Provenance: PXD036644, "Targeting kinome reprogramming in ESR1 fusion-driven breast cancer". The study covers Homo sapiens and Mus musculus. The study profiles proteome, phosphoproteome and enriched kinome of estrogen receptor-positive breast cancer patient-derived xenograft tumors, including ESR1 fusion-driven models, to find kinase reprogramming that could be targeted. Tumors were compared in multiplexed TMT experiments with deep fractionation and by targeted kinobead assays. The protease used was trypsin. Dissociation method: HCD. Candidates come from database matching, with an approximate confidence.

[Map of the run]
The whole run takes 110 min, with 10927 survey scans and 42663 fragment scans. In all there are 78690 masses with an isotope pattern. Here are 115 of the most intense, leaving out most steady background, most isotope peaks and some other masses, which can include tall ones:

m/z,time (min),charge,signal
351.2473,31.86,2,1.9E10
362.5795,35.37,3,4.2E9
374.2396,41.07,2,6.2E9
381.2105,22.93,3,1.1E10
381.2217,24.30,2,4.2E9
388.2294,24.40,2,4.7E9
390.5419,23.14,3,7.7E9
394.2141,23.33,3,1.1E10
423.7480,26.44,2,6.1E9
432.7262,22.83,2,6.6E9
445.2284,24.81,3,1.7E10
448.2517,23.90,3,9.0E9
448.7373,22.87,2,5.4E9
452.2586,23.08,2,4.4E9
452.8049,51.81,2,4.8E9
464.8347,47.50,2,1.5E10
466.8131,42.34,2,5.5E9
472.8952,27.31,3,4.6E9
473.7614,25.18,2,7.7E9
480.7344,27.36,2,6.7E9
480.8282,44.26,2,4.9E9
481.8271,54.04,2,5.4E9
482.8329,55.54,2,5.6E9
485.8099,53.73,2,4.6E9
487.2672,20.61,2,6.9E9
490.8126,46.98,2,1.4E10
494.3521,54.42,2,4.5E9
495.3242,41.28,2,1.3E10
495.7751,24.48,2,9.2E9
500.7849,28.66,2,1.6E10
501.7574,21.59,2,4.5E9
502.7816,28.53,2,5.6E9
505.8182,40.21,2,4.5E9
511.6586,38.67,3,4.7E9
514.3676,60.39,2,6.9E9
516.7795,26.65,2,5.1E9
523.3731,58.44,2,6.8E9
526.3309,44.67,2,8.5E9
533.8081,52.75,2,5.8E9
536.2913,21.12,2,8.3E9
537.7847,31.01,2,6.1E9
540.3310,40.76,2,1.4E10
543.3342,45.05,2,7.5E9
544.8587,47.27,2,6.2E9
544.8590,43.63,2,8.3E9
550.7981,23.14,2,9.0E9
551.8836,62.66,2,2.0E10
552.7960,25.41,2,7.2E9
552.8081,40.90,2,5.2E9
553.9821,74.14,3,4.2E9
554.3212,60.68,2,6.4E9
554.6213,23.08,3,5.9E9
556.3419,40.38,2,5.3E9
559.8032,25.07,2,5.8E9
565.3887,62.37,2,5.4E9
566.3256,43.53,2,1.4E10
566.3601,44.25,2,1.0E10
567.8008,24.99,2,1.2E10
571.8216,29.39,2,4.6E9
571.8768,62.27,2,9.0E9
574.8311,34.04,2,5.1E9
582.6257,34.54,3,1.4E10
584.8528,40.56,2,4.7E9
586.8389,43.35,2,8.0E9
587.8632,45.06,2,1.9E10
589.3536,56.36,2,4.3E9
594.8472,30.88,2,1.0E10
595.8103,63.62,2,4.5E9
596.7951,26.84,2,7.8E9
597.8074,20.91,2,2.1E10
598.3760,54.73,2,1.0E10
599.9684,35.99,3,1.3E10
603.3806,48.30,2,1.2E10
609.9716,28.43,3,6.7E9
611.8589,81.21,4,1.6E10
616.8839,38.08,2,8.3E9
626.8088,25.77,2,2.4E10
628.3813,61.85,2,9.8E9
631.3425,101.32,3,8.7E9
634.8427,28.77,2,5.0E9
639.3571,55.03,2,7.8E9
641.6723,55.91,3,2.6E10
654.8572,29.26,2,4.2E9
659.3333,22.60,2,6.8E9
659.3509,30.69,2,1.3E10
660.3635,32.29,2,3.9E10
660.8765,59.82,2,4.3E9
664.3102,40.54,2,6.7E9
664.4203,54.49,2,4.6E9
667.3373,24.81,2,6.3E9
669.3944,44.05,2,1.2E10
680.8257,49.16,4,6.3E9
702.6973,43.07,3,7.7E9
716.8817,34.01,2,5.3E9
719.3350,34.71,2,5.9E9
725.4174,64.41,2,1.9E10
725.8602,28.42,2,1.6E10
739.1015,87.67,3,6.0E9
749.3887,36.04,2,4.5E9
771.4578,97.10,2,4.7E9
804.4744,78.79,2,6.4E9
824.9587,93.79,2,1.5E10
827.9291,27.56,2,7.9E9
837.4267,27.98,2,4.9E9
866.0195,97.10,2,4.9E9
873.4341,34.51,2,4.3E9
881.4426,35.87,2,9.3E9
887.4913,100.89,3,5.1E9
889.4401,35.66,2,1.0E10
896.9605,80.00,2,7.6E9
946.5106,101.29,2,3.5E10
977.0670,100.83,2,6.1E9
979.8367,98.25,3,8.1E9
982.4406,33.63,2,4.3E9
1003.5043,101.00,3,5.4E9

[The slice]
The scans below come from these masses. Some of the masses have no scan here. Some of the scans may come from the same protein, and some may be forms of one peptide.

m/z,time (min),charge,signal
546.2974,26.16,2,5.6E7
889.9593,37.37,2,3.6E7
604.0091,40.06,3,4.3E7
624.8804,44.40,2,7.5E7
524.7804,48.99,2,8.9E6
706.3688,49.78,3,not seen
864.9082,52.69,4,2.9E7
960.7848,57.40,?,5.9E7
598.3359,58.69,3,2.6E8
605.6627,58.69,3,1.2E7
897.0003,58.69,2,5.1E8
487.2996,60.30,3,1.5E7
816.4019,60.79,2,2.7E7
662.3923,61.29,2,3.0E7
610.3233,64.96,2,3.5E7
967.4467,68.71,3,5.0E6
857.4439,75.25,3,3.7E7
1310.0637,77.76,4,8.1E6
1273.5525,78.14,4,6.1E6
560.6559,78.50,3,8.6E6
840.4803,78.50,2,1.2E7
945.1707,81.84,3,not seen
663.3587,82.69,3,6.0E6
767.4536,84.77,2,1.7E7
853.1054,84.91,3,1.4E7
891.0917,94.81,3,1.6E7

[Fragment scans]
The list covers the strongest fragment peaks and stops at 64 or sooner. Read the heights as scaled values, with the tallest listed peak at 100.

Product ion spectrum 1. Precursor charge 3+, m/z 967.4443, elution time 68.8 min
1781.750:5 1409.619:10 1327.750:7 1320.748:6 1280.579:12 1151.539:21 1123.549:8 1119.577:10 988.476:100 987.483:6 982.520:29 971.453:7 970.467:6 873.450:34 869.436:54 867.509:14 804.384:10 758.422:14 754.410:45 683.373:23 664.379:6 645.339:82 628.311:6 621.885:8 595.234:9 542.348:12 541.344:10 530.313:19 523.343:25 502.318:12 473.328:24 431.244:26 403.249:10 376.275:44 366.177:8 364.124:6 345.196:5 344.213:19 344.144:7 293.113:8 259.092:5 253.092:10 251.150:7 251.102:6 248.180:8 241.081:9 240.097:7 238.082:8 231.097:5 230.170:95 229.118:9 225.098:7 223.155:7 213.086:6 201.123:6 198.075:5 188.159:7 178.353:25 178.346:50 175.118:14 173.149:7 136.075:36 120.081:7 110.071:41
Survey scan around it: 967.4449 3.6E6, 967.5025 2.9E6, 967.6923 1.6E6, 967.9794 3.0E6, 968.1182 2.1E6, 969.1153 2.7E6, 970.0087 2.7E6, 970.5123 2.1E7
What each peak is: y1 = 376.275, y2 = 523.343, y3 = 683.373, y4 = 754.410, y5 = 869.436, y6 = 982.520, y7 = 1119.577, b1 = 344.213, b2 = 431.244, b3 = 530.313, b4 = 645.339, b5 = 758.422, b6 = 873.450, b7 = 988.476, b8 = 1151.539, b9 = 1280.579, b10 = 1409.619, b13 = 1781.750, b4-NH3 = 628.311, b7-H2O = 970.467, b7-NH3 = 971.453, a2 = 403.249, a3 = 502.318, a8 = 1123.549, internal DL-CO = 201.123, internal HL-CO = 223.155, internal DH-CO = 225.098, internal DL = 229.118, internal EE-CO = 231.097, internal EE-H2O = 241.081, internal HL = 251.150, internal DH = 253.092, internal EE = 259.092, internal YE = 293.113, internal DLD = 344.144, internal DHL = 366.177, imm(H) = 110.071, imm(F) = 120.081, imm(Y) = 136.075, intact tag = 230.170
Rank 1: [+229.1629]-NSVDLDDYEEEQDHLDAC[+57.0215]FK[+229.1629], 0.99
Source protein: Lysine-specific demethylase PHF2 (PHF2, O75151)

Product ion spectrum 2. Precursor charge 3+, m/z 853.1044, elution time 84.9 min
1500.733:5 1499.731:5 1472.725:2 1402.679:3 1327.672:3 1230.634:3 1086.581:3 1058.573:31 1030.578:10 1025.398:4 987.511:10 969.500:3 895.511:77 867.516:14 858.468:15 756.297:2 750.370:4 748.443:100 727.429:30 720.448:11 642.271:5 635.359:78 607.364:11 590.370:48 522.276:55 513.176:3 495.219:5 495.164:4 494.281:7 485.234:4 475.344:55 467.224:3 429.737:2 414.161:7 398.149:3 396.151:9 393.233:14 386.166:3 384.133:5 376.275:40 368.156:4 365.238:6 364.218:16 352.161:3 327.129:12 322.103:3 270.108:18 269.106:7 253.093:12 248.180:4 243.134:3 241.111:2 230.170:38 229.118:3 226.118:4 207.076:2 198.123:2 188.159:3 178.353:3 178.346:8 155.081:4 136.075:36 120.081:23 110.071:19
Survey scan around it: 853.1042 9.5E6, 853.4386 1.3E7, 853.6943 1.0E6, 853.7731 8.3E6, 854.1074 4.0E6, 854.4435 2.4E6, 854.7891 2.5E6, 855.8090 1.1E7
What each peak is: y1 = 376.275, y2 = 475.344, y3 = 590.370, y4 = 727.429, y4(2+) = 364.218, y5 = 858.468, y5(2+) = 429.737, y6 = 987.511, y7 = 1086.581, y9 = 1230.634, y11 = 1402.679, y12 = 1499.731, y12(2+) = 750.370, b1 = 393.233, b2 = 522.276, b3 = 635.359, b4 = 748.443, b5 = 895.511, b6 = 1058.573, b9 = 1327.672, y6-H2O = 969.500, a1 = 365.238, a2 = 494.281, a3 = 607.364, a4 = 720.448, a5 = 867.516, a6 = 1030.578, internal PG = 155.081, internal VE = 229.118, internal MH-CO = 241.111, internal EL = 243.134, internal HD = 253.093, internal MH = 269.106, internal PGD = 270.108, internal PGDG = 327.129, internal HDV = 352.161, internal MHD = 384.133, internal EMH = 398.149, internal PGDGS = 414.161, internal EMHD = 513.176, imm(H) = 110.071, imm(F) = 120.081, imm(Y) = 136.075, intact tag = 230.170, y12 iso1 = 1500.733
Rank 1: [+229.1629]-YELLFYPGDGSVEMHDVK[+229.1629], 0.99
Source protein: Nucleoside diphosphate kinase homolog 7 (NME7, Q9Y5B8)

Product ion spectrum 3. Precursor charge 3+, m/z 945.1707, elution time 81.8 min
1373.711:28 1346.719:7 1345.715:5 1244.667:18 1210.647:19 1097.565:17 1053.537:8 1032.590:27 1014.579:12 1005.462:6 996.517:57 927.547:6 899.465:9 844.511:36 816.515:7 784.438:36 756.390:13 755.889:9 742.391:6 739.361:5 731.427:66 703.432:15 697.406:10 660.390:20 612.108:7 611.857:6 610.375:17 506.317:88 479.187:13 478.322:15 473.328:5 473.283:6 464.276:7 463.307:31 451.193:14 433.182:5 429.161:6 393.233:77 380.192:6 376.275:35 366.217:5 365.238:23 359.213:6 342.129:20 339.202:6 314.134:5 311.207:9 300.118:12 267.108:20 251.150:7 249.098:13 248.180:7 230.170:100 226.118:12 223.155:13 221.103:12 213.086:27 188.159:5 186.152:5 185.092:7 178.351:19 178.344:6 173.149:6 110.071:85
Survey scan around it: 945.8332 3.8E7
What each peak is: y1 = 376.275, y2 = 463.307, y3 = 610.375, y4 = 697.406, y5 = 784.438, y6 = 899.465, y7 = 996.517, y8 = 1097.565, y9 = 1210.647, b1 = 393.233, b2 = 506.317, b4 = 660.390, b5 = 731.427, b6 = 844.511, b8 = 1032.590, b10 = 1244.667, b11 = 1373.711, b12(2+) = 755.889, y2-H2O(2+) = 223.155, b7-H2O = 927.547, b8-H2O = 1014.579, a1 = 365.238, a2 = 478.322, a5 = 703.432, a6 = 816.515, a11 = 1345.715, internal SP = 185.092, internal PD = 213.086, internal PGA = 226.118, internal EH-H2O = 249.098, internal HI = 251.150, internal EH = 267.108, internal SPD = 300.118, internal TPD = 314.134, internal LPGA = 339.202, internal PDE = 342.129, internal EHI = 380.192, internal SPDE = 429.161, internal PDEH = 479.187, imm(H) = 110.071, intact tag = 230.170, b12(2+) iso1 = 756.390, a11 iso1 = 1346.719
Rank 1: [+229.1629]-YLPGAITSPDEHILTPDSSFSK[+229.1629], 0.99
Source protein: Microtubule-associated protein 1A (MAP1A, P78559)

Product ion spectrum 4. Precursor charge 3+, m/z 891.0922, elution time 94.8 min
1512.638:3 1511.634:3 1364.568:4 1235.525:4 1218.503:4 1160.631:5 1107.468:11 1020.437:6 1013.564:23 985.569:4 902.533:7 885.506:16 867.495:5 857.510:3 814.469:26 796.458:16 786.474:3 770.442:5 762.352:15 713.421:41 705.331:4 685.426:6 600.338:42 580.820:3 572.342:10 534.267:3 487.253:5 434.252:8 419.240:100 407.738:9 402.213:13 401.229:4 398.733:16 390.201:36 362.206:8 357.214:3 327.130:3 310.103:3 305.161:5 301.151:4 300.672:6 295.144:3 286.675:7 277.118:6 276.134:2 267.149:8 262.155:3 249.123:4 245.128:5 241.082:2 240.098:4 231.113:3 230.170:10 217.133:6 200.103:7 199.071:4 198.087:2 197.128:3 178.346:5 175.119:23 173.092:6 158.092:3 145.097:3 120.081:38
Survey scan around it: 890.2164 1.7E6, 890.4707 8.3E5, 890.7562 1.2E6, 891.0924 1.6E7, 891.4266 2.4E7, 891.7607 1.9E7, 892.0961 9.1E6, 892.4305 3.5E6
What each peak is: y1 = 175.119, y3 = 419.240, y4 = 534.267, y6 = 705.331, y7 = 762.352, y9 = 1020.437, y10 = 1107.468, y11 = 1235.525, y12 = 1364.568, y13 = 1511.634, b1 = 390.201, b2 = 487.253, b3 = 600.338, b4 = 713.421, b5 = 814.469, b6 = 885.506, b7 = 1013.564, b8 = 1160.631, y1-NH3 = 158.092, y2-NH3 = 305.161, y3-H2O = 401.229, y3-NH3 = 402.213, y11-NH3 = 1218.503, b5-H2O = 796.458, b6-H2O = 867.495, a1 = 362.206, a3 = 572.342, a4 = 685.426, a5 = 786.474, a6 = 857.510, a7 = 985.569, internal TA-CO = 145.097, internal TA = 173.092, internal AQ = 200.103, internal PF-CO = 217.133, internal PF = 245.128, internal FE-CO = 249.123, internal FF-CO = 267.149, internal QF = 276.134, internal FE = 277.118, internal FF = 295.144, internal TAQ = 301.151, internal NDP = 327.130, imm(F) = 120.081, intact tag = 230.170, y13 iso1 = 1512.638
Rank 1: [+229.1629]-C[+57.0215]PLLTAQFFEQSEEGGNDPFR, 0.99
Source protein: Glomulin (GLMN, Q92990)

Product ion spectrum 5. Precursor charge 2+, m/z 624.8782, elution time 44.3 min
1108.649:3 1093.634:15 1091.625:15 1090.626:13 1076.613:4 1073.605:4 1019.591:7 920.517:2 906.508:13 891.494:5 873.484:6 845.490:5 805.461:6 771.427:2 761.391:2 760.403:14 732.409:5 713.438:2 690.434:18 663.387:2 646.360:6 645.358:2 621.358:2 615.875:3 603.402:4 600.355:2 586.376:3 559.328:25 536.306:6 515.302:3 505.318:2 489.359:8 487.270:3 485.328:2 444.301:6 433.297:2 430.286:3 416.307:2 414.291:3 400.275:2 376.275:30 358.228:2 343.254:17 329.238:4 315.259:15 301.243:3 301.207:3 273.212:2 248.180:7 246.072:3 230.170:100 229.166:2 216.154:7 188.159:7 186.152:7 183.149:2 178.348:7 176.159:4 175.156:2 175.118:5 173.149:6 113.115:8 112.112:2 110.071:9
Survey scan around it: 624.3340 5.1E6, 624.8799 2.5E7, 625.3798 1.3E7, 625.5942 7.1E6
What each peak is: y1 = 376.275, y2 = 489.359, y3 = 603.402, y4 = 690.434, y5 = 805.461, y6 = 906.508, b1 = 343.254, b2 = 444.301, b3 = 559.328, b4 = 646.360, b5 = 760.403, b6 = 873.484, y3-NH3 = 586.376, a1 = 315.259, a2 = 416.307, a5 = 732.409, a6 = 845.490, p-H2O(2+) = 615.875, intact tag = 230.170
Rank 1: [+229.1629]-LTDSNLK[+229.1629], 0.99
Source protein: PHD finger protein 3 (PHF3, Q92576)

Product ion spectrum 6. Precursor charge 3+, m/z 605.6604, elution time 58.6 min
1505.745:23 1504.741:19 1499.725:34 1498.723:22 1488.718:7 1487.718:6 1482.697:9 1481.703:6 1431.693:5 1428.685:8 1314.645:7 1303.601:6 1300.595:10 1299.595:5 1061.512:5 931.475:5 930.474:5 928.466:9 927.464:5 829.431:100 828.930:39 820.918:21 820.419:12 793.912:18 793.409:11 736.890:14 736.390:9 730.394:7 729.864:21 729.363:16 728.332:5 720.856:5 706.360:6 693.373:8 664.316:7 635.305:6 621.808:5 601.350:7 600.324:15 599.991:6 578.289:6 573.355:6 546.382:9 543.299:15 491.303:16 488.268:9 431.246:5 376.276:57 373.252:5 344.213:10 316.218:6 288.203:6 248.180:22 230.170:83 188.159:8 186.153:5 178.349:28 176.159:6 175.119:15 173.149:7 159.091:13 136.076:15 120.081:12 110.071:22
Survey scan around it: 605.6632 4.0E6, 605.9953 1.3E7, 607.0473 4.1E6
What each peak is: nothing assigned
Rank 1: no peptide assigned

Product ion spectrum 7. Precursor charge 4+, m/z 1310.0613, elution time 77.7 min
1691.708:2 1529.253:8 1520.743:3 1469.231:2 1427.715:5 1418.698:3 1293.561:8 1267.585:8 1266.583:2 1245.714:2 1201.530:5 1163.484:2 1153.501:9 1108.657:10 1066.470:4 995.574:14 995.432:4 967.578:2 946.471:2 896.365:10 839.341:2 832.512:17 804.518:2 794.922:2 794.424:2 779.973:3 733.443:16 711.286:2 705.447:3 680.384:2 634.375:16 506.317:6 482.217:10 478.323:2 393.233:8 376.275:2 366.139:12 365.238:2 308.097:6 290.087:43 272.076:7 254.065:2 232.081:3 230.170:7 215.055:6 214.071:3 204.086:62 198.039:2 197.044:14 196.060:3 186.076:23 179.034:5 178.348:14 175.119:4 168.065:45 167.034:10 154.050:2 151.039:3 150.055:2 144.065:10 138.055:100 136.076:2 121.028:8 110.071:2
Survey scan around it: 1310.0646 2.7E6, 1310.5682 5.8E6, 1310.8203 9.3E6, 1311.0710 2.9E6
What each peak is: nothing assigned
Rank 1: unidentified

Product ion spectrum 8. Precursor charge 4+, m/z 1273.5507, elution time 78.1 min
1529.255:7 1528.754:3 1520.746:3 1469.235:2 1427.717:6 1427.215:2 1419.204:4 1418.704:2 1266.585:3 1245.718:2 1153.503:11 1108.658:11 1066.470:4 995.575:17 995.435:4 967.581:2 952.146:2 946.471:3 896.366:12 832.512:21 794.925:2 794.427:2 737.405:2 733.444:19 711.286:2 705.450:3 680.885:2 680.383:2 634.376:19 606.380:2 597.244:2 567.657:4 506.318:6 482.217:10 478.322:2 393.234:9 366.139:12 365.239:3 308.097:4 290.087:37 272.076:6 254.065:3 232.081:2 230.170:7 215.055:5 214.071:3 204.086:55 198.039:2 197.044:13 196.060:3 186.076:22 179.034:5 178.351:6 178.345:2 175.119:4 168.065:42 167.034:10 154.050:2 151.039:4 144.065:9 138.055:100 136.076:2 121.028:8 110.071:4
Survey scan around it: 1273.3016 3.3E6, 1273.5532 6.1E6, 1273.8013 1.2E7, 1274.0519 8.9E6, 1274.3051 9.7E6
What each peak is: y1 = 175.119, y3 = 482.217, y4 = 597.244, y5 = 711.286, y7 = 896.366, y8 = 995.435, y9 = 1066.470, y10 = 1153.503, y11 = 1266.585, b1 = 393.234, b2 = 506.318, b3 = 634.376, b4 = 733.444, b5 = 832.512, b6 = 995.575, b7 = 1108.658, b8 = 1245.718, b9(2+) = 680.383, b10(2+) = 737.405, b11(2+) = 794.427, a1 = 365.239, a2 = 478.322, a3 = 606.380, a4 = 705.450, a6 = 967.581, oxonium HexNAc fragment = 138.055, oxonium HexNAc fragment = 144.065, oxonium HexNAc-2H2O = 168.065, oxonium HexNAc-H2O = 186.076, oxonium HexNAc = 204.086, oxonium NeuGc-H2O = 290.087, oxonium NeuGc = 308.097, oxonium HexHexNAc = 366.139, Y0(2+) = 1427.215, Y1(2+) = 1528.754, imm(H) = 110.071, imm(Y) = 136.076, intact tag = 230.170, b9(2+) iso1 = 680.885, b11(2+) iso1 = 794.925, Y0(2+) iso1 = 1427.717, Y1(2+) iso1 = 1529.255
Rank 1: [+229.1629]-YIQVVYLHNNN[+2236.7623]ISAVGQNDFC[+57.0215]R as its M+1 isotope, 0.90
Source protein: Decorin (Dcn, P28654, Mus musculus)

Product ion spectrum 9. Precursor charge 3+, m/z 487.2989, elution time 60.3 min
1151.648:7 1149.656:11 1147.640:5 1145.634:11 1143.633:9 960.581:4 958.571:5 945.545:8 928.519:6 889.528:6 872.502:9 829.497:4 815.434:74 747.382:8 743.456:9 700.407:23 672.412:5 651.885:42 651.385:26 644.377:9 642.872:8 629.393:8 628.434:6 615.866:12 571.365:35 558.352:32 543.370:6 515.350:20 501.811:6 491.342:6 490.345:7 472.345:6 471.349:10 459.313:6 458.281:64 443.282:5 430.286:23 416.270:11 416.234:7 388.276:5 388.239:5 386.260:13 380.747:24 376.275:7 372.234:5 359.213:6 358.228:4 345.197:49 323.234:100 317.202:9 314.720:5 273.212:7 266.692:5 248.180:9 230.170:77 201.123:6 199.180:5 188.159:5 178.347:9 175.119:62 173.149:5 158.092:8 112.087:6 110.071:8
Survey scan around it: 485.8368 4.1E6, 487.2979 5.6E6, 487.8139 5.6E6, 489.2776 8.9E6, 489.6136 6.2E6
What each peak is: y1 = 175.119, y2(2+) = 266.692, y3(2+) = 323.234, y4(2+) = 380.747, y5 = 889.528, y6(2+) = 501.811, b2 = 458.281, b3 = 571.365, b4 = 700.407, b5 = 815.434, b6 = 928.519, y1-NH3 = 158.092, y2-NH3 = 515.350, y3-NH3 = 628.434, y3-NH3(2+) = 314.720, y4-NH3 = 743.456, y4-NH3(2+) = 372.234, y5-NH3 = 872.502, a2 = 430.286, a3 = 543.370, a4 = 672.412, internal LK[+229.1629] = 471.349, imm(R-NH3) = 112.087, intact tag = 230.170
Rank 1: [+229.1629]-VELEDLK[+229.1629]R, 0.80; [+229.1629]-DLIEEVRK[+229.1629], 0.20
Different peptides fit this precursor.
Source protein: Asporin (Aspn, Q99MQ4, Mus musculus), if the peptide is right

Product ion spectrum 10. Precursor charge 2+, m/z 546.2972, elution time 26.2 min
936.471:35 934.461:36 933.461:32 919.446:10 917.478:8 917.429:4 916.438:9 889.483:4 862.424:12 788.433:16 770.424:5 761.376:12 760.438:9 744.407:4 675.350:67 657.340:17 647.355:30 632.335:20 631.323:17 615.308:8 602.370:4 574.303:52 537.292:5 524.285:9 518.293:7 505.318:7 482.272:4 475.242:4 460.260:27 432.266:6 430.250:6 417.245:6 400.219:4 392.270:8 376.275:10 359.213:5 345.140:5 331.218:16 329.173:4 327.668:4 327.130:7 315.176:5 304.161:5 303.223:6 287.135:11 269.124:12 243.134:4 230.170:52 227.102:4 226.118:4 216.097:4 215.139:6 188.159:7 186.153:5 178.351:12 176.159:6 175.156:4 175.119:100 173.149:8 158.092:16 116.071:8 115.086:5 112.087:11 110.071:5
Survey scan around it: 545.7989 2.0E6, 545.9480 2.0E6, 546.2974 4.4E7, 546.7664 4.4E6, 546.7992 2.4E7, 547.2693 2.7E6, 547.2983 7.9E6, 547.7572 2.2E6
What each peak is: y1 = 175.119, y2 = 304.161, y3 = 417.245, y4 = 518.293, y5 = 632.335, y6 = 761.376, b1 = 331.218, b2 = 460.260, b3 = 574.303, b4 = 675.350, b5 = 788.433, b6 = 917.478, y1-NH3 = 158.092, y2-NH3 = 287.135, y3-NH3 = 400.219, y5-NH3 = 615.308, b4-H2O = 657.340, b5-H2O = 770.424, a1 = 303.223, a2 = 432.266, a4 = 647.355, a5 = 760.438, a6 = 889.483, p-H2O(2+) = 537.292, internal TL = 215.139, internal NT = 216.097, internal LE = 243.134, internal ENT-H2O = 327.130, internal ENT = 345.140, imm(R-NH3) = 112.087, intact tag = 230.170
Rank 1: [+229.1629]-TENTLER, 0.99
Source protein: PHD finger protein 3 (PHF3, Q92576)

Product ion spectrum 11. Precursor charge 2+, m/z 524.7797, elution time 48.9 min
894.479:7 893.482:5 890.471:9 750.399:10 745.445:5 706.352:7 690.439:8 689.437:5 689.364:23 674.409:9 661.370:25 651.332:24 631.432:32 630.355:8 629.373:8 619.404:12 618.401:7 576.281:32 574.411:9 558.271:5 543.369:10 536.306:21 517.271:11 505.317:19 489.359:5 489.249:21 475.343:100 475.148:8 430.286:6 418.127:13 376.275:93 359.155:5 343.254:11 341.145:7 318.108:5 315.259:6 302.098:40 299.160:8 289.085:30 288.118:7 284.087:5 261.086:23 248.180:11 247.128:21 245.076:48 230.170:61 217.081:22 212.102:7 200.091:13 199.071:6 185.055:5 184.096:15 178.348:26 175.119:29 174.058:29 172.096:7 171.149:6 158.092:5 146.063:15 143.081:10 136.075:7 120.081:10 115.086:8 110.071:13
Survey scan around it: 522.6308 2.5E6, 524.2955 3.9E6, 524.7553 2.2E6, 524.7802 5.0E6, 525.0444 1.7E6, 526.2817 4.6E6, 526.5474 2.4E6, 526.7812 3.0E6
What each peak is: y1 = 376.275, y2 = 475.343, y3 = 574.411, y4 = 631.432, b1 = 174.058, b2 = 289.085, b3 = 418.127, b4 = 475.148, a1 = 146.063, a2 = 261.086, internal DEG-H2O = 284.087, internal DEG = 302.098, intact tag = 230.170
Rank 1: [+42.0106]-MDEGVVK[+229.1629], 0.99
Source protein: PHD finger protein 3 (PHF3, Q92576)
Probable co-eluting peptide: [+229.1629]-ISIMAER, charge 2, m/z 524.80; its peaks: y1 = 175.119, b2 = 430.286, b3 = 543.369, b4 = 674.409, y6 = 706.352, b5 = 745.445

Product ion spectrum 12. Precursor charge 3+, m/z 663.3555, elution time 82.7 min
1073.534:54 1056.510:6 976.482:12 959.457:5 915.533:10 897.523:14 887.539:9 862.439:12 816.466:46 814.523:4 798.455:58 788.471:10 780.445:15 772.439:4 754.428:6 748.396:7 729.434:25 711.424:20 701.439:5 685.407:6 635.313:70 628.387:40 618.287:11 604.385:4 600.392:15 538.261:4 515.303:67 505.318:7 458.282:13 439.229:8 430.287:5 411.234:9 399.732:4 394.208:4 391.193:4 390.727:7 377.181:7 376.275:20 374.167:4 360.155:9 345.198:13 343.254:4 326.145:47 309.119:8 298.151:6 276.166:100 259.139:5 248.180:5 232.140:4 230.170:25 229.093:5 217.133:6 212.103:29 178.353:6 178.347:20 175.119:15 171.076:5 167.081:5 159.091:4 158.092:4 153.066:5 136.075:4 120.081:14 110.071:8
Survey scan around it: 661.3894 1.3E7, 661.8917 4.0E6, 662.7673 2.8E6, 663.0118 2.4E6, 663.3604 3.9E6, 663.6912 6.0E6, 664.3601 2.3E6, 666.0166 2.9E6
What each peak is: y1 = 175.119, y2 = 276.166, y3 = 391.193, y4 = 538.261, y5 = 635.313, y6 = 748.396, y7 = 862.439, y8 = 976.482, y9 = 1073.534, b1 = 345.198, b2 = 458.282, b3 = 515.303, b4 = 628.387, b5 = 729.434, b6 = 816.466, b7 = 915.533, y1-NH3 = 158.092, y2-NH3 = 259.139, y3-NH3 = 374.167, y5-NH3 = 618.287, y8-NH3 = 959.457, y9-NH3 = 1056.510, b5-H2O = 711.424, b6-H2O = 798.455, b7-H2O = 897.523, a2 = 430.287, a4 = 600.392, a5 = 701.439, a6 = 788.471, a7 = 887.539, internal PN = 212.103, internal NN = 229.093, internal PNN = 326.145, internal PFD = 360.155, internal PNNI = 439.229, imm(F) = 120.081, intact tag = 230.170
Rank 1: [+229.1629]-DLGLTSVPNNIPFDTR, 0.99
Source protein: Asporin (Aspn, Q99MQ4, Mus musculus)

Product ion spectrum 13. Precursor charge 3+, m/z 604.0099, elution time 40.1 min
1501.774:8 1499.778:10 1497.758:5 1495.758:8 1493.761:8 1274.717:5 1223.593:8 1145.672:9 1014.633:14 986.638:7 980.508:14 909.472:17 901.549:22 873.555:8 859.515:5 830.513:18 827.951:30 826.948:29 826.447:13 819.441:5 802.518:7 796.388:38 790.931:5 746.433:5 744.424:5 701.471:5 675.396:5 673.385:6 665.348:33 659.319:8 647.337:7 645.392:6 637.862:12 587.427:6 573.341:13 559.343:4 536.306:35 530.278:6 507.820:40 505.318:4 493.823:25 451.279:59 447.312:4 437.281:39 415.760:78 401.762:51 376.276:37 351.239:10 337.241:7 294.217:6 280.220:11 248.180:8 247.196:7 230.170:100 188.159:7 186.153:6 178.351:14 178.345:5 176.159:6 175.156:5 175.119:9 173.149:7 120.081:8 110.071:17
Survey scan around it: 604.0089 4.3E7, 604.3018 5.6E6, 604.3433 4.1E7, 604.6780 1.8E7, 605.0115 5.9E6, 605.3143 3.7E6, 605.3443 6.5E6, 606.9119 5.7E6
What each peak is: y1 = 376.276, y2 = 536.306, y3 = 665.348, y4 = 796.388, y5 = 909.472, y6 = 980.508, y8 = 1223.593, b1 = 587.427, b1(2+) = 294.217, b2 = 701.471, b2(2+) = 351.239, b3 = 830.513, b3(2+) = 415.760, b4 = 901.549, b4(2+) = 451.279, b5 = 1014.633, b5(2+) = 507.820, b6 = 1145.672, b6(2+) = 573.341, b7 = 1274.717, b7(2+) = 637.862, y3-H2O = 647.337, a3 = 802.518, a4 = 873.555, a5 = 986.638, intact tag = 230.170
Rank 1: [+229.1629]-K[+229.1629]NEALMEC[+57.0215]K[+229.1629], 0.99
Source protein: PHD finger protein 3 (PHF3, Q92576)

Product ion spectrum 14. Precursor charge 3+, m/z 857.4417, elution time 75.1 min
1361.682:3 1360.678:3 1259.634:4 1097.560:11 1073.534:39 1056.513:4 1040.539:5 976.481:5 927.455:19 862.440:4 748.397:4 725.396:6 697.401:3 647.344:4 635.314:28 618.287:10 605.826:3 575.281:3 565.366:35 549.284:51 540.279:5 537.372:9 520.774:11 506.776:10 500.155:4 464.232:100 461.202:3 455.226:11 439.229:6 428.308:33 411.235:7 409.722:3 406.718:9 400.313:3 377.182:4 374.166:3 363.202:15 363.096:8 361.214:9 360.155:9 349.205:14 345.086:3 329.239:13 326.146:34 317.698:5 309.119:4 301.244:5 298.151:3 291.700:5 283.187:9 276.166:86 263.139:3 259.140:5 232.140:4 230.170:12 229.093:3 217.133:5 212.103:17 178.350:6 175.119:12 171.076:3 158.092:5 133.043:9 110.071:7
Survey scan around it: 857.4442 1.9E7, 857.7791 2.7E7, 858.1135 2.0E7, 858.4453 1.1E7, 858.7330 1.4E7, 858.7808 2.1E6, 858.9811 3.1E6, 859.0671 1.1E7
Relative to scan 12, the neutral mass is about 582.26 Da heavier. Shared peaks include that scan's y1, y2, y5, y6, y7, y8 and y9. Shifted by that mass: that scan's b1 to 927.455 (b6 here), b2 to 1040.539 (b7 here), b3 to 1097.560 (b8 here).
What each peak is: y1 = 175.119, y2 = 276.166, y5 = 635.314, y6 = 748.397, y7 = 862.440, y8 = 976.481, y9 = 1073.534, y11 = 1259.634, y12 = 1360.678, b1 = 329.239, b2 = 428.308, b3 = 565.366, b3(2+) = 283.187, b4 = 725.396, b4(2+) = 363.202, b5(2+) = 406.718, b6 = 927.455, b6(2+) = 464.232, b7 = 1040.539, b7(2+) = 520.774, b8 = 1097.560, b8(2+) = 549.284, b9(2+) = 605.826, y1-NH3 = 158.092, y2-NH3 = 259.140, y3-NH3 = 374.166, y5-NH3 = 618.287, y9-NH3 = 1056.513, b6-H2O(2+) = 455.226, b8-H2O(2+) = 540.279, b10-H2O(2+) = 647.344, a1 = 301.244, a2 = 400.313, a3 = 537.372, a4 = 697.401, internal PN = 212.103, internal NN = 229.093, internal PNN = 326.146, internal C[+57.0215]SD-H2O = 345.086, internal PFD = 360.155, internal C[+57.0215]SD = 363.096, internal PNNI = 439.229, internal PFDT = 461.202, internal HC[+57.0215]SD = 500.155, imm(H) = 110.071, imm(C(cam)) = 133.043, intact tag = 230.170, y12 iso1 = 1361.682
Rank 1: [+229.1629]-VVHC[+57.0215]SDLGLTSVPNNIPFDTR, 0.99
Source protein: Asporin (Aspn, Q99MQ4, Mus musculus)

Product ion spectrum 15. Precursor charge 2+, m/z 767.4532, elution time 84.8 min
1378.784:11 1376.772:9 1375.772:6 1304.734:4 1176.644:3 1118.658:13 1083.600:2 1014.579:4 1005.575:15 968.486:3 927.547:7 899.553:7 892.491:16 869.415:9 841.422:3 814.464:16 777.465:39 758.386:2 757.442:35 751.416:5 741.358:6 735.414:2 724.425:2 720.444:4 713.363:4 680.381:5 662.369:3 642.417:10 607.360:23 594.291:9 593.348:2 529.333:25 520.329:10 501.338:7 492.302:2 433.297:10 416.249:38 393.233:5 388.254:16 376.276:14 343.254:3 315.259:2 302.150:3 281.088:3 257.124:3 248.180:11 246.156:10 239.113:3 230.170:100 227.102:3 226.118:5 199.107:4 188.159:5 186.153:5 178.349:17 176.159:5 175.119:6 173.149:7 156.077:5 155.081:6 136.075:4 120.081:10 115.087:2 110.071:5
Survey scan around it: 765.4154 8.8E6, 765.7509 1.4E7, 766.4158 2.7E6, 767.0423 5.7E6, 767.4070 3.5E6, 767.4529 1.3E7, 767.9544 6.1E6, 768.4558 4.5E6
What each peak is: y1 = 376.276, y2 = 433.297, y3 = 520.329, y4 = 607.360, y5 = 720.444, y6 = 777.465, y7 = 892.491, y8 = 1005.575, y9 = 1118.658, b1 = 416.249, b2 = 529.333, b3 = 642.417, b4 = 757.442, b5 = 814.464, b6 = 927.547, b7 = 1014.579, b8-H2O = 1083.600, a1 = 388.254, a2 = 501.338, a6 = 899.553, intact tag = 230.170
Rank 1: [+229.1629]-WLLDGISSGK[+229.1629], 0.99
Source protein: Palmdelphin (PALMD, Q9NP74)

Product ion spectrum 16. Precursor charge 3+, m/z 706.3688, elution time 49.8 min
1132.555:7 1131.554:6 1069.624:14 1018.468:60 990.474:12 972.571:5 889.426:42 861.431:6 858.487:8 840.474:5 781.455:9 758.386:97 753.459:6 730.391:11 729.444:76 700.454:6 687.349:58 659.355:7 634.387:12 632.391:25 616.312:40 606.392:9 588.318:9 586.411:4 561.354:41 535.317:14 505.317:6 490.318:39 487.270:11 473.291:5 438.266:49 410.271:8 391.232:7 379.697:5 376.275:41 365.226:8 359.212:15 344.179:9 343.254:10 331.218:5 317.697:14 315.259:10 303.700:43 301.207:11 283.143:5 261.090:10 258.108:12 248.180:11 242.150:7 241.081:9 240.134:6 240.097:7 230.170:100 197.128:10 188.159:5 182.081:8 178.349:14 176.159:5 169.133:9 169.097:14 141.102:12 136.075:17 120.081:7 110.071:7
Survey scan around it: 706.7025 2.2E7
What each peak is: y1 = 376.275, y2 = 490.318, y3 = 561.354, y4 = 632.391, y5 = 729.444, y5(2+) = 365.226, y6 = 858.487, b1 = 359.212, b2 = 487.270, b3 = 616.312, b4 = 687.349, b5 = 758.386, b6 = 889.426, b7 = 1018.468, b8 = 1131.554, y2-NH3 = 473.291, y6-H2O = 840.474, a1 = 331.218, a3 = 588.318, a4 = 659.355, a5 = 730.391, a6 = 861.431, a7 = 990.474, internal PA-CO = 141.102, internal PA = 169.097, internal QE-H2O = 240.097, internal PAA = 240.134, internal IQ = 242.150, internal QE = 258.108, internal ME = 261.090, intact tag = 230.170, b8 iso1 = 1132.555
Rank 1: [+229.1629]-EQEAAMEIQEPAANK[+229.1629], 0.99
Source protein: PHD finger protein 3 (PHF3, Q92576)

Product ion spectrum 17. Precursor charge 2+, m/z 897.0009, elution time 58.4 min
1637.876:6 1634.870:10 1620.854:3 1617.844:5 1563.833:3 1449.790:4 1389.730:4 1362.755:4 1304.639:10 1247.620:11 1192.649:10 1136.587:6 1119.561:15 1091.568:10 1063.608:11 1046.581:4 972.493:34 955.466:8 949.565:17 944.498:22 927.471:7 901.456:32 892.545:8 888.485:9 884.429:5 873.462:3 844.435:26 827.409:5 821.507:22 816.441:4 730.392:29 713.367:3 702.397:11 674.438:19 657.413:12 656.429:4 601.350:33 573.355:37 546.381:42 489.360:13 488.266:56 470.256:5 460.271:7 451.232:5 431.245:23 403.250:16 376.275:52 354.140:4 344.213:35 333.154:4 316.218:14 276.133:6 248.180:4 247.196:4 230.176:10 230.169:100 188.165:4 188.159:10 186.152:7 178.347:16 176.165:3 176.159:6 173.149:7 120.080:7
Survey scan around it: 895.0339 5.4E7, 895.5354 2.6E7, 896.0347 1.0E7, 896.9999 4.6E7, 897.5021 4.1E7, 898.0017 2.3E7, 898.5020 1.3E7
What each peak is: y1 = 376.275, y2 = 489.360, y3 = 546.381, y4 = 674.438, y5 = 821.507, y6 = 892.545, y7 = 949.565, y8 = 1063.608, y9 = 1192.649, y11 = 1362.755, y12 = 1449.790, b1 = 344.213, b2 = 431.245, b3 = 488.266, b4 = 601.350, b5 = 730.392, b6 = 844.435, b7 = 901.456, b8 = 972.493, b9 = 1119.561, b10 = 1247.620, b11 = 1304.639, y4-H2O = 656.429, y4-NH3 = 657.413, y8-NH3 = 1046.581, b3-H2O = 470.256, b5-NH3 = 713.367, b6-NH3 = 827.409, b7-NH3 = 884.429, b8-NH3 = 955.466, a1 = 316.218, a2 = 403.250, a3 = 460.271, a4 = 573.355, a5 = 702.397, a6 = 816.441, a7 = 873.462, a8 = 944.498, a9 = 1091.568, p-NH3(2+) = 888.485, internal FQ = 276.133, internal FQG = 333.154, imm(F) = 120.080, intact tag = 230.169
Rank 1: [+229.1629]-NSGIENGAFQGLK[+229.1629], 0.99
Source protein: Decorin (Dcn, P28654, Mus musculus)

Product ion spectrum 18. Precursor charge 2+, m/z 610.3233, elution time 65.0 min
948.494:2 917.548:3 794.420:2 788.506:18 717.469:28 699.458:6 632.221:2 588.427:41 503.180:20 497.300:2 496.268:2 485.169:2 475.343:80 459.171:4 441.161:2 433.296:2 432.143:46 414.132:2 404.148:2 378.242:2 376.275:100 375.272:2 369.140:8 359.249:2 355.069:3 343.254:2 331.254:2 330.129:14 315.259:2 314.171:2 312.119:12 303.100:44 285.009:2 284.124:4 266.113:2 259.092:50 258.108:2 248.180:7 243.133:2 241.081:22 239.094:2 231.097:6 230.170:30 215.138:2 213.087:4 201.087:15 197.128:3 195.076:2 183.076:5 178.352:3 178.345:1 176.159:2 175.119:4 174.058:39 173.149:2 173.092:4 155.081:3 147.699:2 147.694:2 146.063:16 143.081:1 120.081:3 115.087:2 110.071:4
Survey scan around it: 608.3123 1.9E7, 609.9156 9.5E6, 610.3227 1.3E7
What each peak is: y1 = 376.275, y2 = 475.343, y3 = 588.427, y4 = 717.469, y5 = 788.506, y6 = 917.548, b1 = 174.058, b2 = 303.100, b3 = 432.143, b4 = 503.180, b5 = 632.221, y1-NH3 = 359.249, y4-H2O = 699.458, b3-H2O = 414.132, b4-H2O = 485.169, a1 = 146.063, a3 = 404.148, internal EA-CO = 173.092, internal EA-H2O = 183.076, internal EA = 201.087, internal EL-CO = 215.138, internal EE-CO = 231.097, internal EE-H2O = 241.081, internal EL = 243.133, internal EE = 259.092, internal EEA-H2O = 312.119, internal AEL = 314.171, internal EEA = 330.129, internal EEAE = 459.171, intact tag = 230.170
Rank 1: [+42.0106]-MEEAELVK[+229.1629], 0.99
Source protein: Palmdelphin (PALMD, Q9NP74)

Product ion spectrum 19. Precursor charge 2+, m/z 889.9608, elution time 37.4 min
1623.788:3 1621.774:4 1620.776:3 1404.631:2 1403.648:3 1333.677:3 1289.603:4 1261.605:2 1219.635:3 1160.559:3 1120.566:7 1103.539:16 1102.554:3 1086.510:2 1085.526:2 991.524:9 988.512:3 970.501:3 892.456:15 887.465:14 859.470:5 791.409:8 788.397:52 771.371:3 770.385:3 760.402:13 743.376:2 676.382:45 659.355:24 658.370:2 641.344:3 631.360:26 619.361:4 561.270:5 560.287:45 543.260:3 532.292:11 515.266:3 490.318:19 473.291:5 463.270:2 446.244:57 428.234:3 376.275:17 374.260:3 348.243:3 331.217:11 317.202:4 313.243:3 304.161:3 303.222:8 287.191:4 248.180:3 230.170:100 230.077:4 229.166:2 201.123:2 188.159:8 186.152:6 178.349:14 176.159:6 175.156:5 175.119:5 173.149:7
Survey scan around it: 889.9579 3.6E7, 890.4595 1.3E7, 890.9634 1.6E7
What each peak is: y1 = 376.275, y2 = 490.318, y3 = 619.361, y4 = 676.382, y5 = 791.409, y6 = 892.456, y7 = 991.524, y8 = 1120.566, y9 = 1219.635, y10 = 1333.677, b1 = 331.217, b2 = 446.244, b3 = 560.287, b4 = 659.355, b5 = 788.397, b6 = 887.465, b7 = 988.512, b8 = 1103.539, b9 = 1160.559, b10 = 1289.603, b11 = 1403.648, y2-NH3 = 473.291, y4-H2O = 658.370, y8-H2O = 1102.554, b2-H2O = 428.234, b3-NH3 = 543.260, b4-H2O = 641.344, b5-H2O = 770.385, b5-NH3 = 771.371, b7-H2O = 970.501, b8-H2O = 1085.526, b8-NH3 = 1086.510, a1 = 303.222, a3 = 532.292, a4 = 631.360, a5 = 760.402, a6 = 859.470, a10 = 1261.605, internal VT = 201.123, internal DN = 230.077, intact tag = 230.170
Rank 1: [+229.1629]-TDNVEVTDGENK[+229.1629], 0.99
Source protein: PHD finger protein 3 (PHF3, Q92576)

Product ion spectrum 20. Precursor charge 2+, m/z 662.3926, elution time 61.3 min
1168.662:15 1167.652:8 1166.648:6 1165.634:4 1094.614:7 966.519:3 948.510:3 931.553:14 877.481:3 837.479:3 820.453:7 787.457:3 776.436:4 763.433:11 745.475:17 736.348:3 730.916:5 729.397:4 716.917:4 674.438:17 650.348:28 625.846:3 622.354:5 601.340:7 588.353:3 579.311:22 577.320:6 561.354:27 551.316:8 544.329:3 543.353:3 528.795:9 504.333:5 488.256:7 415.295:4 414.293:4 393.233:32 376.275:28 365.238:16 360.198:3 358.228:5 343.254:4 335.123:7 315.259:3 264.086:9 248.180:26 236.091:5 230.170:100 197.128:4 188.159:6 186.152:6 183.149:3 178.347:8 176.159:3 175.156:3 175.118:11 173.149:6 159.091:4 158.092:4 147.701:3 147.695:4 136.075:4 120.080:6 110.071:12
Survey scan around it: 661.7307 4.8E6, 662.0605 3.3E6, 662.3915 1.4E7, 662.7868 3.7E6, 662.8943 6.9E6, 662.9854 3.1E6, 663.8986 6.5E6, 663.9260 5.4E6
What each peak is: y1 = 376.275, y2 = 504.333, y3 = 561.354, y4 = 674.438, y5 = 745.475, y6 = 931.553, b1 = 393.233, b2 = 579.311, b3 = 650.348, b4 = 763.433, b5 = 820.453, b6 = 948.510, y3-NH3 = 544.329, a1 = 365.238, a2 = 551.316, a3 = 622.354, imm(Y) = 136.075, imm(W) = 159.091, intact tag = 230.170
Rank 1: [+229.1629]-YWALGQK[+229.1629], 0.99
Source protein: Microtubule-associated protein 1A (MAP1A, P78559)

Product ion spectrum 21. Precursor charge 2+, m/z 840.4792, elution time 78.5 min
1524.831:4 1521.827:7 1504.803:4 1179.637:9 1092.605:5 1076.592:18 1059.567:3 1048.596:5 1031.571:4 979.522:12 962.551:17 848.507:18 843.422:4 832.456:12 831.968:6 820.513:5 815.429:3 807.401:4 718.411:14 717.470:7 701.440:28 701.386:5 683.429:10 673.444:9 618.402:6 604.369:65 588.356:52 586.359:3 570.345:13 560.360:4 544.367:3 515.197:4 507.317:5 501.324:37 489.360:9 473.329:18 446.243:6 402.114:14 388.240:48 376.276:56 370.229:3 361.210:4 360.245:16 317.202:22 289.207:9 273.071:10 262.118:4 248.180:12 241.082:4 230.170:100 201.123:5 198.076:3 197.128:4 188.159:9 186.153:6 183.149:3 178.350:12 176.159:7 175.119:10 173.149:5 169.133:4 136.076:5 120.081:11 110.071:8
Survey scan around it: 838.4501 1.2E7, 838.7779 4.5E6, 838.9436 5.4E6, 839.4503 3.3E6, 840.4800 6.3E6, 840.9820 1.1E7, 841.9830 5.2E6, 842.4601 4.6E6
What each peak is: y1 = 376.276, y2 = 507.317, y3 = 604.369, y4 = 718.411, y5 = 832.456, y6 = 979.522, y7 = 1092.605, y8 = 1179.637, b1 = 317.202, b2 = 388.240, b3 = 501.324, b4 = 588.356, b5 = 701.440, b6 = 848.507, b7 = 962.551, b8 = 1076.592, y3-H2O = 586.359, y4-NH3 = 701.386, y5-NH3 = 815.429, b2-H2O = 370.229, b4-H2O = 570.345, b5-H2O = 683.429, b8-NH3 = 1059.567, a1 = 289.207, a2 = 360.245, a3 = 473.329, a4 = 560.360, a5 = 673.444, a6 = 820.513, a8 = 1048.596, p-NH3(2+) = 831.968, internal IS = 201.123, internal FN = 262.118, imm(F) = 120.081, intact tag = 230.170
Rank 1: [+229.1629]-SAISLFNNPMK[+229.1629], 0.99
Source protein: Asporin (Aspn, Q99MQ4, Mus musculus)

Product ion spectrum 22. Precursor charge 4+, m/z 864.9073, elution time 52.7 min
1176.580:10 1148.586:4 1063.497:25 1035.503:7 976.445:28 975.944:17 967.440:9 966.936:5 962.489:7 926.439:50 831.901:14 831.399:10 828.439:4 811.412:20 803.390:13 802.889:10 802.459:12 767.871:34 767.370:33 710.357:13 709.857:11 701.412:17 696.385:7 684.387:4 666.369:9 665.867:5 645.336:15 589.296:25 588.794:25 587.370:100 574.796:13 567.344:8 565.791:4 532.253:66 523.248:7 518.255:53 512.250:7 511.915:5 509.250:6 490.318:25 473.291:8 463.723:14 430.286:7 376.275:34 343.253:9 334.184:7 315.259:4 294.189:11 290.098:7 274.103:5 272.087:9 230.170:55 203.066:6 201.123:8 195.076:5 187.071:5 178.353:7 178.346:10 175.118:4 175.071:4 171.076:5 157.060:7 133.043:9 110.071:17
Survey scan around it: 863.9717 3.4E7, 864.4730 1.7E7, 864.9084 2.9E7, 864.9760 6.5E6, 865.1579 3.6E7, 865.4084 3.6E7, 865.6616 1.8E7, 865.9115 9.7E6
What each peak is: y1 = 376.275, y2 = 490.318, y3 = 587.370, y3(2+) = 294.189, y4 = 701.412, y5 = 802.459, y6 = 962.489, b1 = 343.253, b2 = 430.286, b3 = 567.344, b4 = 696.385, b5 = 811.412, b6 = 926.439, b6(2+) = 463.723, b7 = 1063.497, b7(2+) = 532.253, b8 = 1176.580, b8(2+) = 588.794, b9(2+) = 645.336, b10(2+) = 709.857, b11(2+) = 767.370, b11(3+) = 511.915, b12(2+) = 802.889, b13(2+) = 831.399, b16(2+) = 975.944, y2-NH3 = 473.291, y4-NH3 = 684.387, b7-H2O(2+) = 523.248, b16-H2O(2+) = 966.936, a1 = 315.259, a7 = 1035.503, a8 = 1148.586, internal SS-H2O = 157.060, internal SS = 175.071, internal DA = 187.071, internal IS = 201.123, internal SD = 203.066, internal SSD-H2O = 272.087, internal SDA = 274.103, internal SSD = 290.098, imm(H) = 110.071, imm(C(cam)) = 133.043, intact tag = 230.170, b11(3+) iso1 = 512.250, b8(2+) iso1 = 589.296, b10(2+) iso1 = 710.357, b11(2+) iso1 = 767.871, b12(2+) iso1 = 803.390, b13(2+) iso1 = 831.901, b16-H2O(2+) iso1 = 967.440, b16(2+) iso1 = 976.445
Rank 1: [+229.1629]-LSHEDDHILEDAGSSDISSDAAC[+57.0215]TNPNK[+229.1629], 0.99
Source protein: PHD finger protein 3 (PHF3, Q92576)

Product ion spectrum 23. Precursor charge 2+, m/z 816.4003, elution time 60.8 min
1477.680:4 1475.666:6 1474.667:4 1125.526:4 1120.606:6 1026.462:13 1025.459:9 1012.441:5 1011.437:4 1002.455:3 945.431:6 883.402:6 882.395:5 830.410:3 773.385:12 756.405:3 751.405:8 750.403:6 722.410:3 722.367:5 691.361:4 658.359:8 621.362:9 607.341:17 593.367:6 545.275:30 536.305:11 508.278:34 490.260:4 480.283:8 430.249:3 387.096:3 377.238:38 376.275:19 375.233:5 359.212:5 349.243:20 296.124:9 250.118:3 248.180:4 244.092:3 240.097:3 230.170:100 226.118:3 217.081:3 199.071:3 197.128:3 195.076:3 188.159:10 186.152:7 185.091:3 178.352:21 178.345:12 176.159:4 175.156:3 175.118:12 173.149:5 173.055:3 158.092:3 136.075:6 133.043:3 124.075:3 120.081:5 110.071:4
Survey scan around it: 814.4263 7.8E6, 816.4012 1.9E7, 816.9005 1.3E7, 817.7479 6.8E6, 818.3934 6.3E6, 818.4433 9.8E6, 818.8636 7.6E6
What each peak is: y1 = 376.275, y2 = 536.305, y3 = 607.341, y4 = 722.367, y5 = 882.395, y6 = 1011.437, b1 = 377.238, b2 = 508.278, b3 = 621.362, b4 = 750.403, b6 = 1025.459, a1 = 349.243, a2 = 480.283, a3 = 593.367, a4 = 722.410, imm(F) = 120.081, imm(C(cam)) = 133.043, intact tag = 230.170
Rank 1: [+229.1629]-FMIEC[+57.0215]DAC[+57.0215]K[+229.1629], 0.99
Source protein: Lysine-specific demethylase PHF2 (PHF2, O75151)

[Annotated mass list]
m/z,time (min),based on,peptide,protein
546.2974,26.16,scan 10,[+229.1629]-TENTLER,PHF3
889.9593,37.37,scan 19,[+229.1629]-TDNVEVTDGENK[+229.1629],PHF3
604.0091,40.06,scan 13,[+229.1629]-K[+229.1629]NEALMEC[+57.0215]K[+229.1629],PHF3
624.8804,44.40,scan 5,[+229.1629]-LTDSNLK[+229.1629],PHF3
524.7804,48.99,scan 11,[+42.0106]-MDEGVVK[+229.1629],PHF3
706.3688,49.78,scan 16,[+229.1629]-EQEAAMEIQEPAANK[+229.1629],PHF3
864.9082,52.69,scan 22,[+229.1629]-LSHEDDHILEDAGSSDISSDAAC[+57.0215]TNPNK[+229.1629],PHF3
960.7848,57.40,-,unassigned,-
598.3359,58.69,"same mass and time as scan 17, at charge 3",[+229.1629]-NSGIENGAFQGLK[+229.1629],Dcn
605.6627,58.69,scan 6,unassigned,-
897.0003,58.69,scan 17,[+229.1629]-NSGIENGAFQGLK[+229.1629],Dcn
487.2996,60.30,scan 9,[+229.1629]-VELEDLK[+229.1629]R (uncertain),"Aspn, if the peptide is right"
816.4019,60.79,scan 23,[+229.1629]-FMIEC[+57.0215]DAC[+57.0215]K[+229.1629],PHF2
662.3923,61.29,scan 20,[+229.1629]-YWALGQK[+229.1629],MAP1A
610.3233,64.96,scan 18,[+42.0106]-MEEAELVK[+229.1629],PALMD
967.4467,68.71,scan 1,[+229.1629]-NSVDLDDYEEEQDHLDAC[+57.0215]FK[+229.1629],PHF2
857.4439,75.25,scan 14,[+229.1629]-VVHC[+57.0215]SDLGLTSVPNNIPFDTR,Aspn
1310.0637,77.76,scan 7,unassigned,-
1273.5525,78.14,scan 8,[+229.1629]-YIQVVYLHNNN[+2236.7623]ISAVGQNDFC[+57.0215]R as its M+1 isotope,Dcn
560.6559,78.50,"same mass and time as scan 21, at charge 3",[+229.1629]-SAISLFNNPMK[+229.1629],Aspn
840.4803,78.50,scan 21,[+229.1629]-SAISLFNNPMK[+229.1629],Aspn
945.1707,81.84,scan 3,[+229.1629]-YLPGAITSPDEHILTPDSSFSK[+229.1629],MAP1A
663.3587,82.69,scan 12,[+229.1629]-DLGLTSVPNNIPFDTR,Aspn
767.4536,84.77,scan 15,[+229.1629]-WLLDGISSGK[+229.1629],PALMD
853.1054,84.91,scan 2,[+229.1629]-YELLFYPGDGSVEMHDVK[+229.1629],NME7
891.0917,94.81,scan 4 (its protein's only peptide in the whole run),[+229.1629]-C[+57.0215]PLLTAQFFEQSEEGGNDPFR,GLMN (rests on one peptide)

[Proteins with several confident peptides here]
- Scans 1 and 23: 2 peptides of Lysine-specific demethylase PHF2 (PHF2, O75151). These scans cover residues 19-27 and 852-871 of its 1096 residues.
- Scans 3 and 20: 2 peptides of Microtubule-associated protein 1A (MAP1A, P78559). These scans cover residues 1304-1325 and 1555-1561 of its 2803 residues.
- Scans 5, 10, 11, 13, 16, 19 and 22: 7 peptides of PHD finger protein 3 (PHF3, Q92576). These scans cover residues 89-95, 269-277, 328-355, 387-393, 943-949, 1069-1083 and 1510-1521 of its 2039 residues.
- Scans 8 and 17: 2 peptides of Decorin (Dcn, P28654, Mus musculus). These scans cover residues 183-195 and 288-309 of its 354 residues.
- Scans 12, 14 and 21: 3 peptides of Asporin (Aspn, Q99MQ4, Mus musculus). These scans cover residues 78-98 and 338-348 of its 373 residues. Scan 9 may belong here too.
- Scans 15 and 18: 2 peptides of Palmdelphin (PALMD, Q9NP74). These scans cover residues 1-8 and 50-59 of its 551 residues.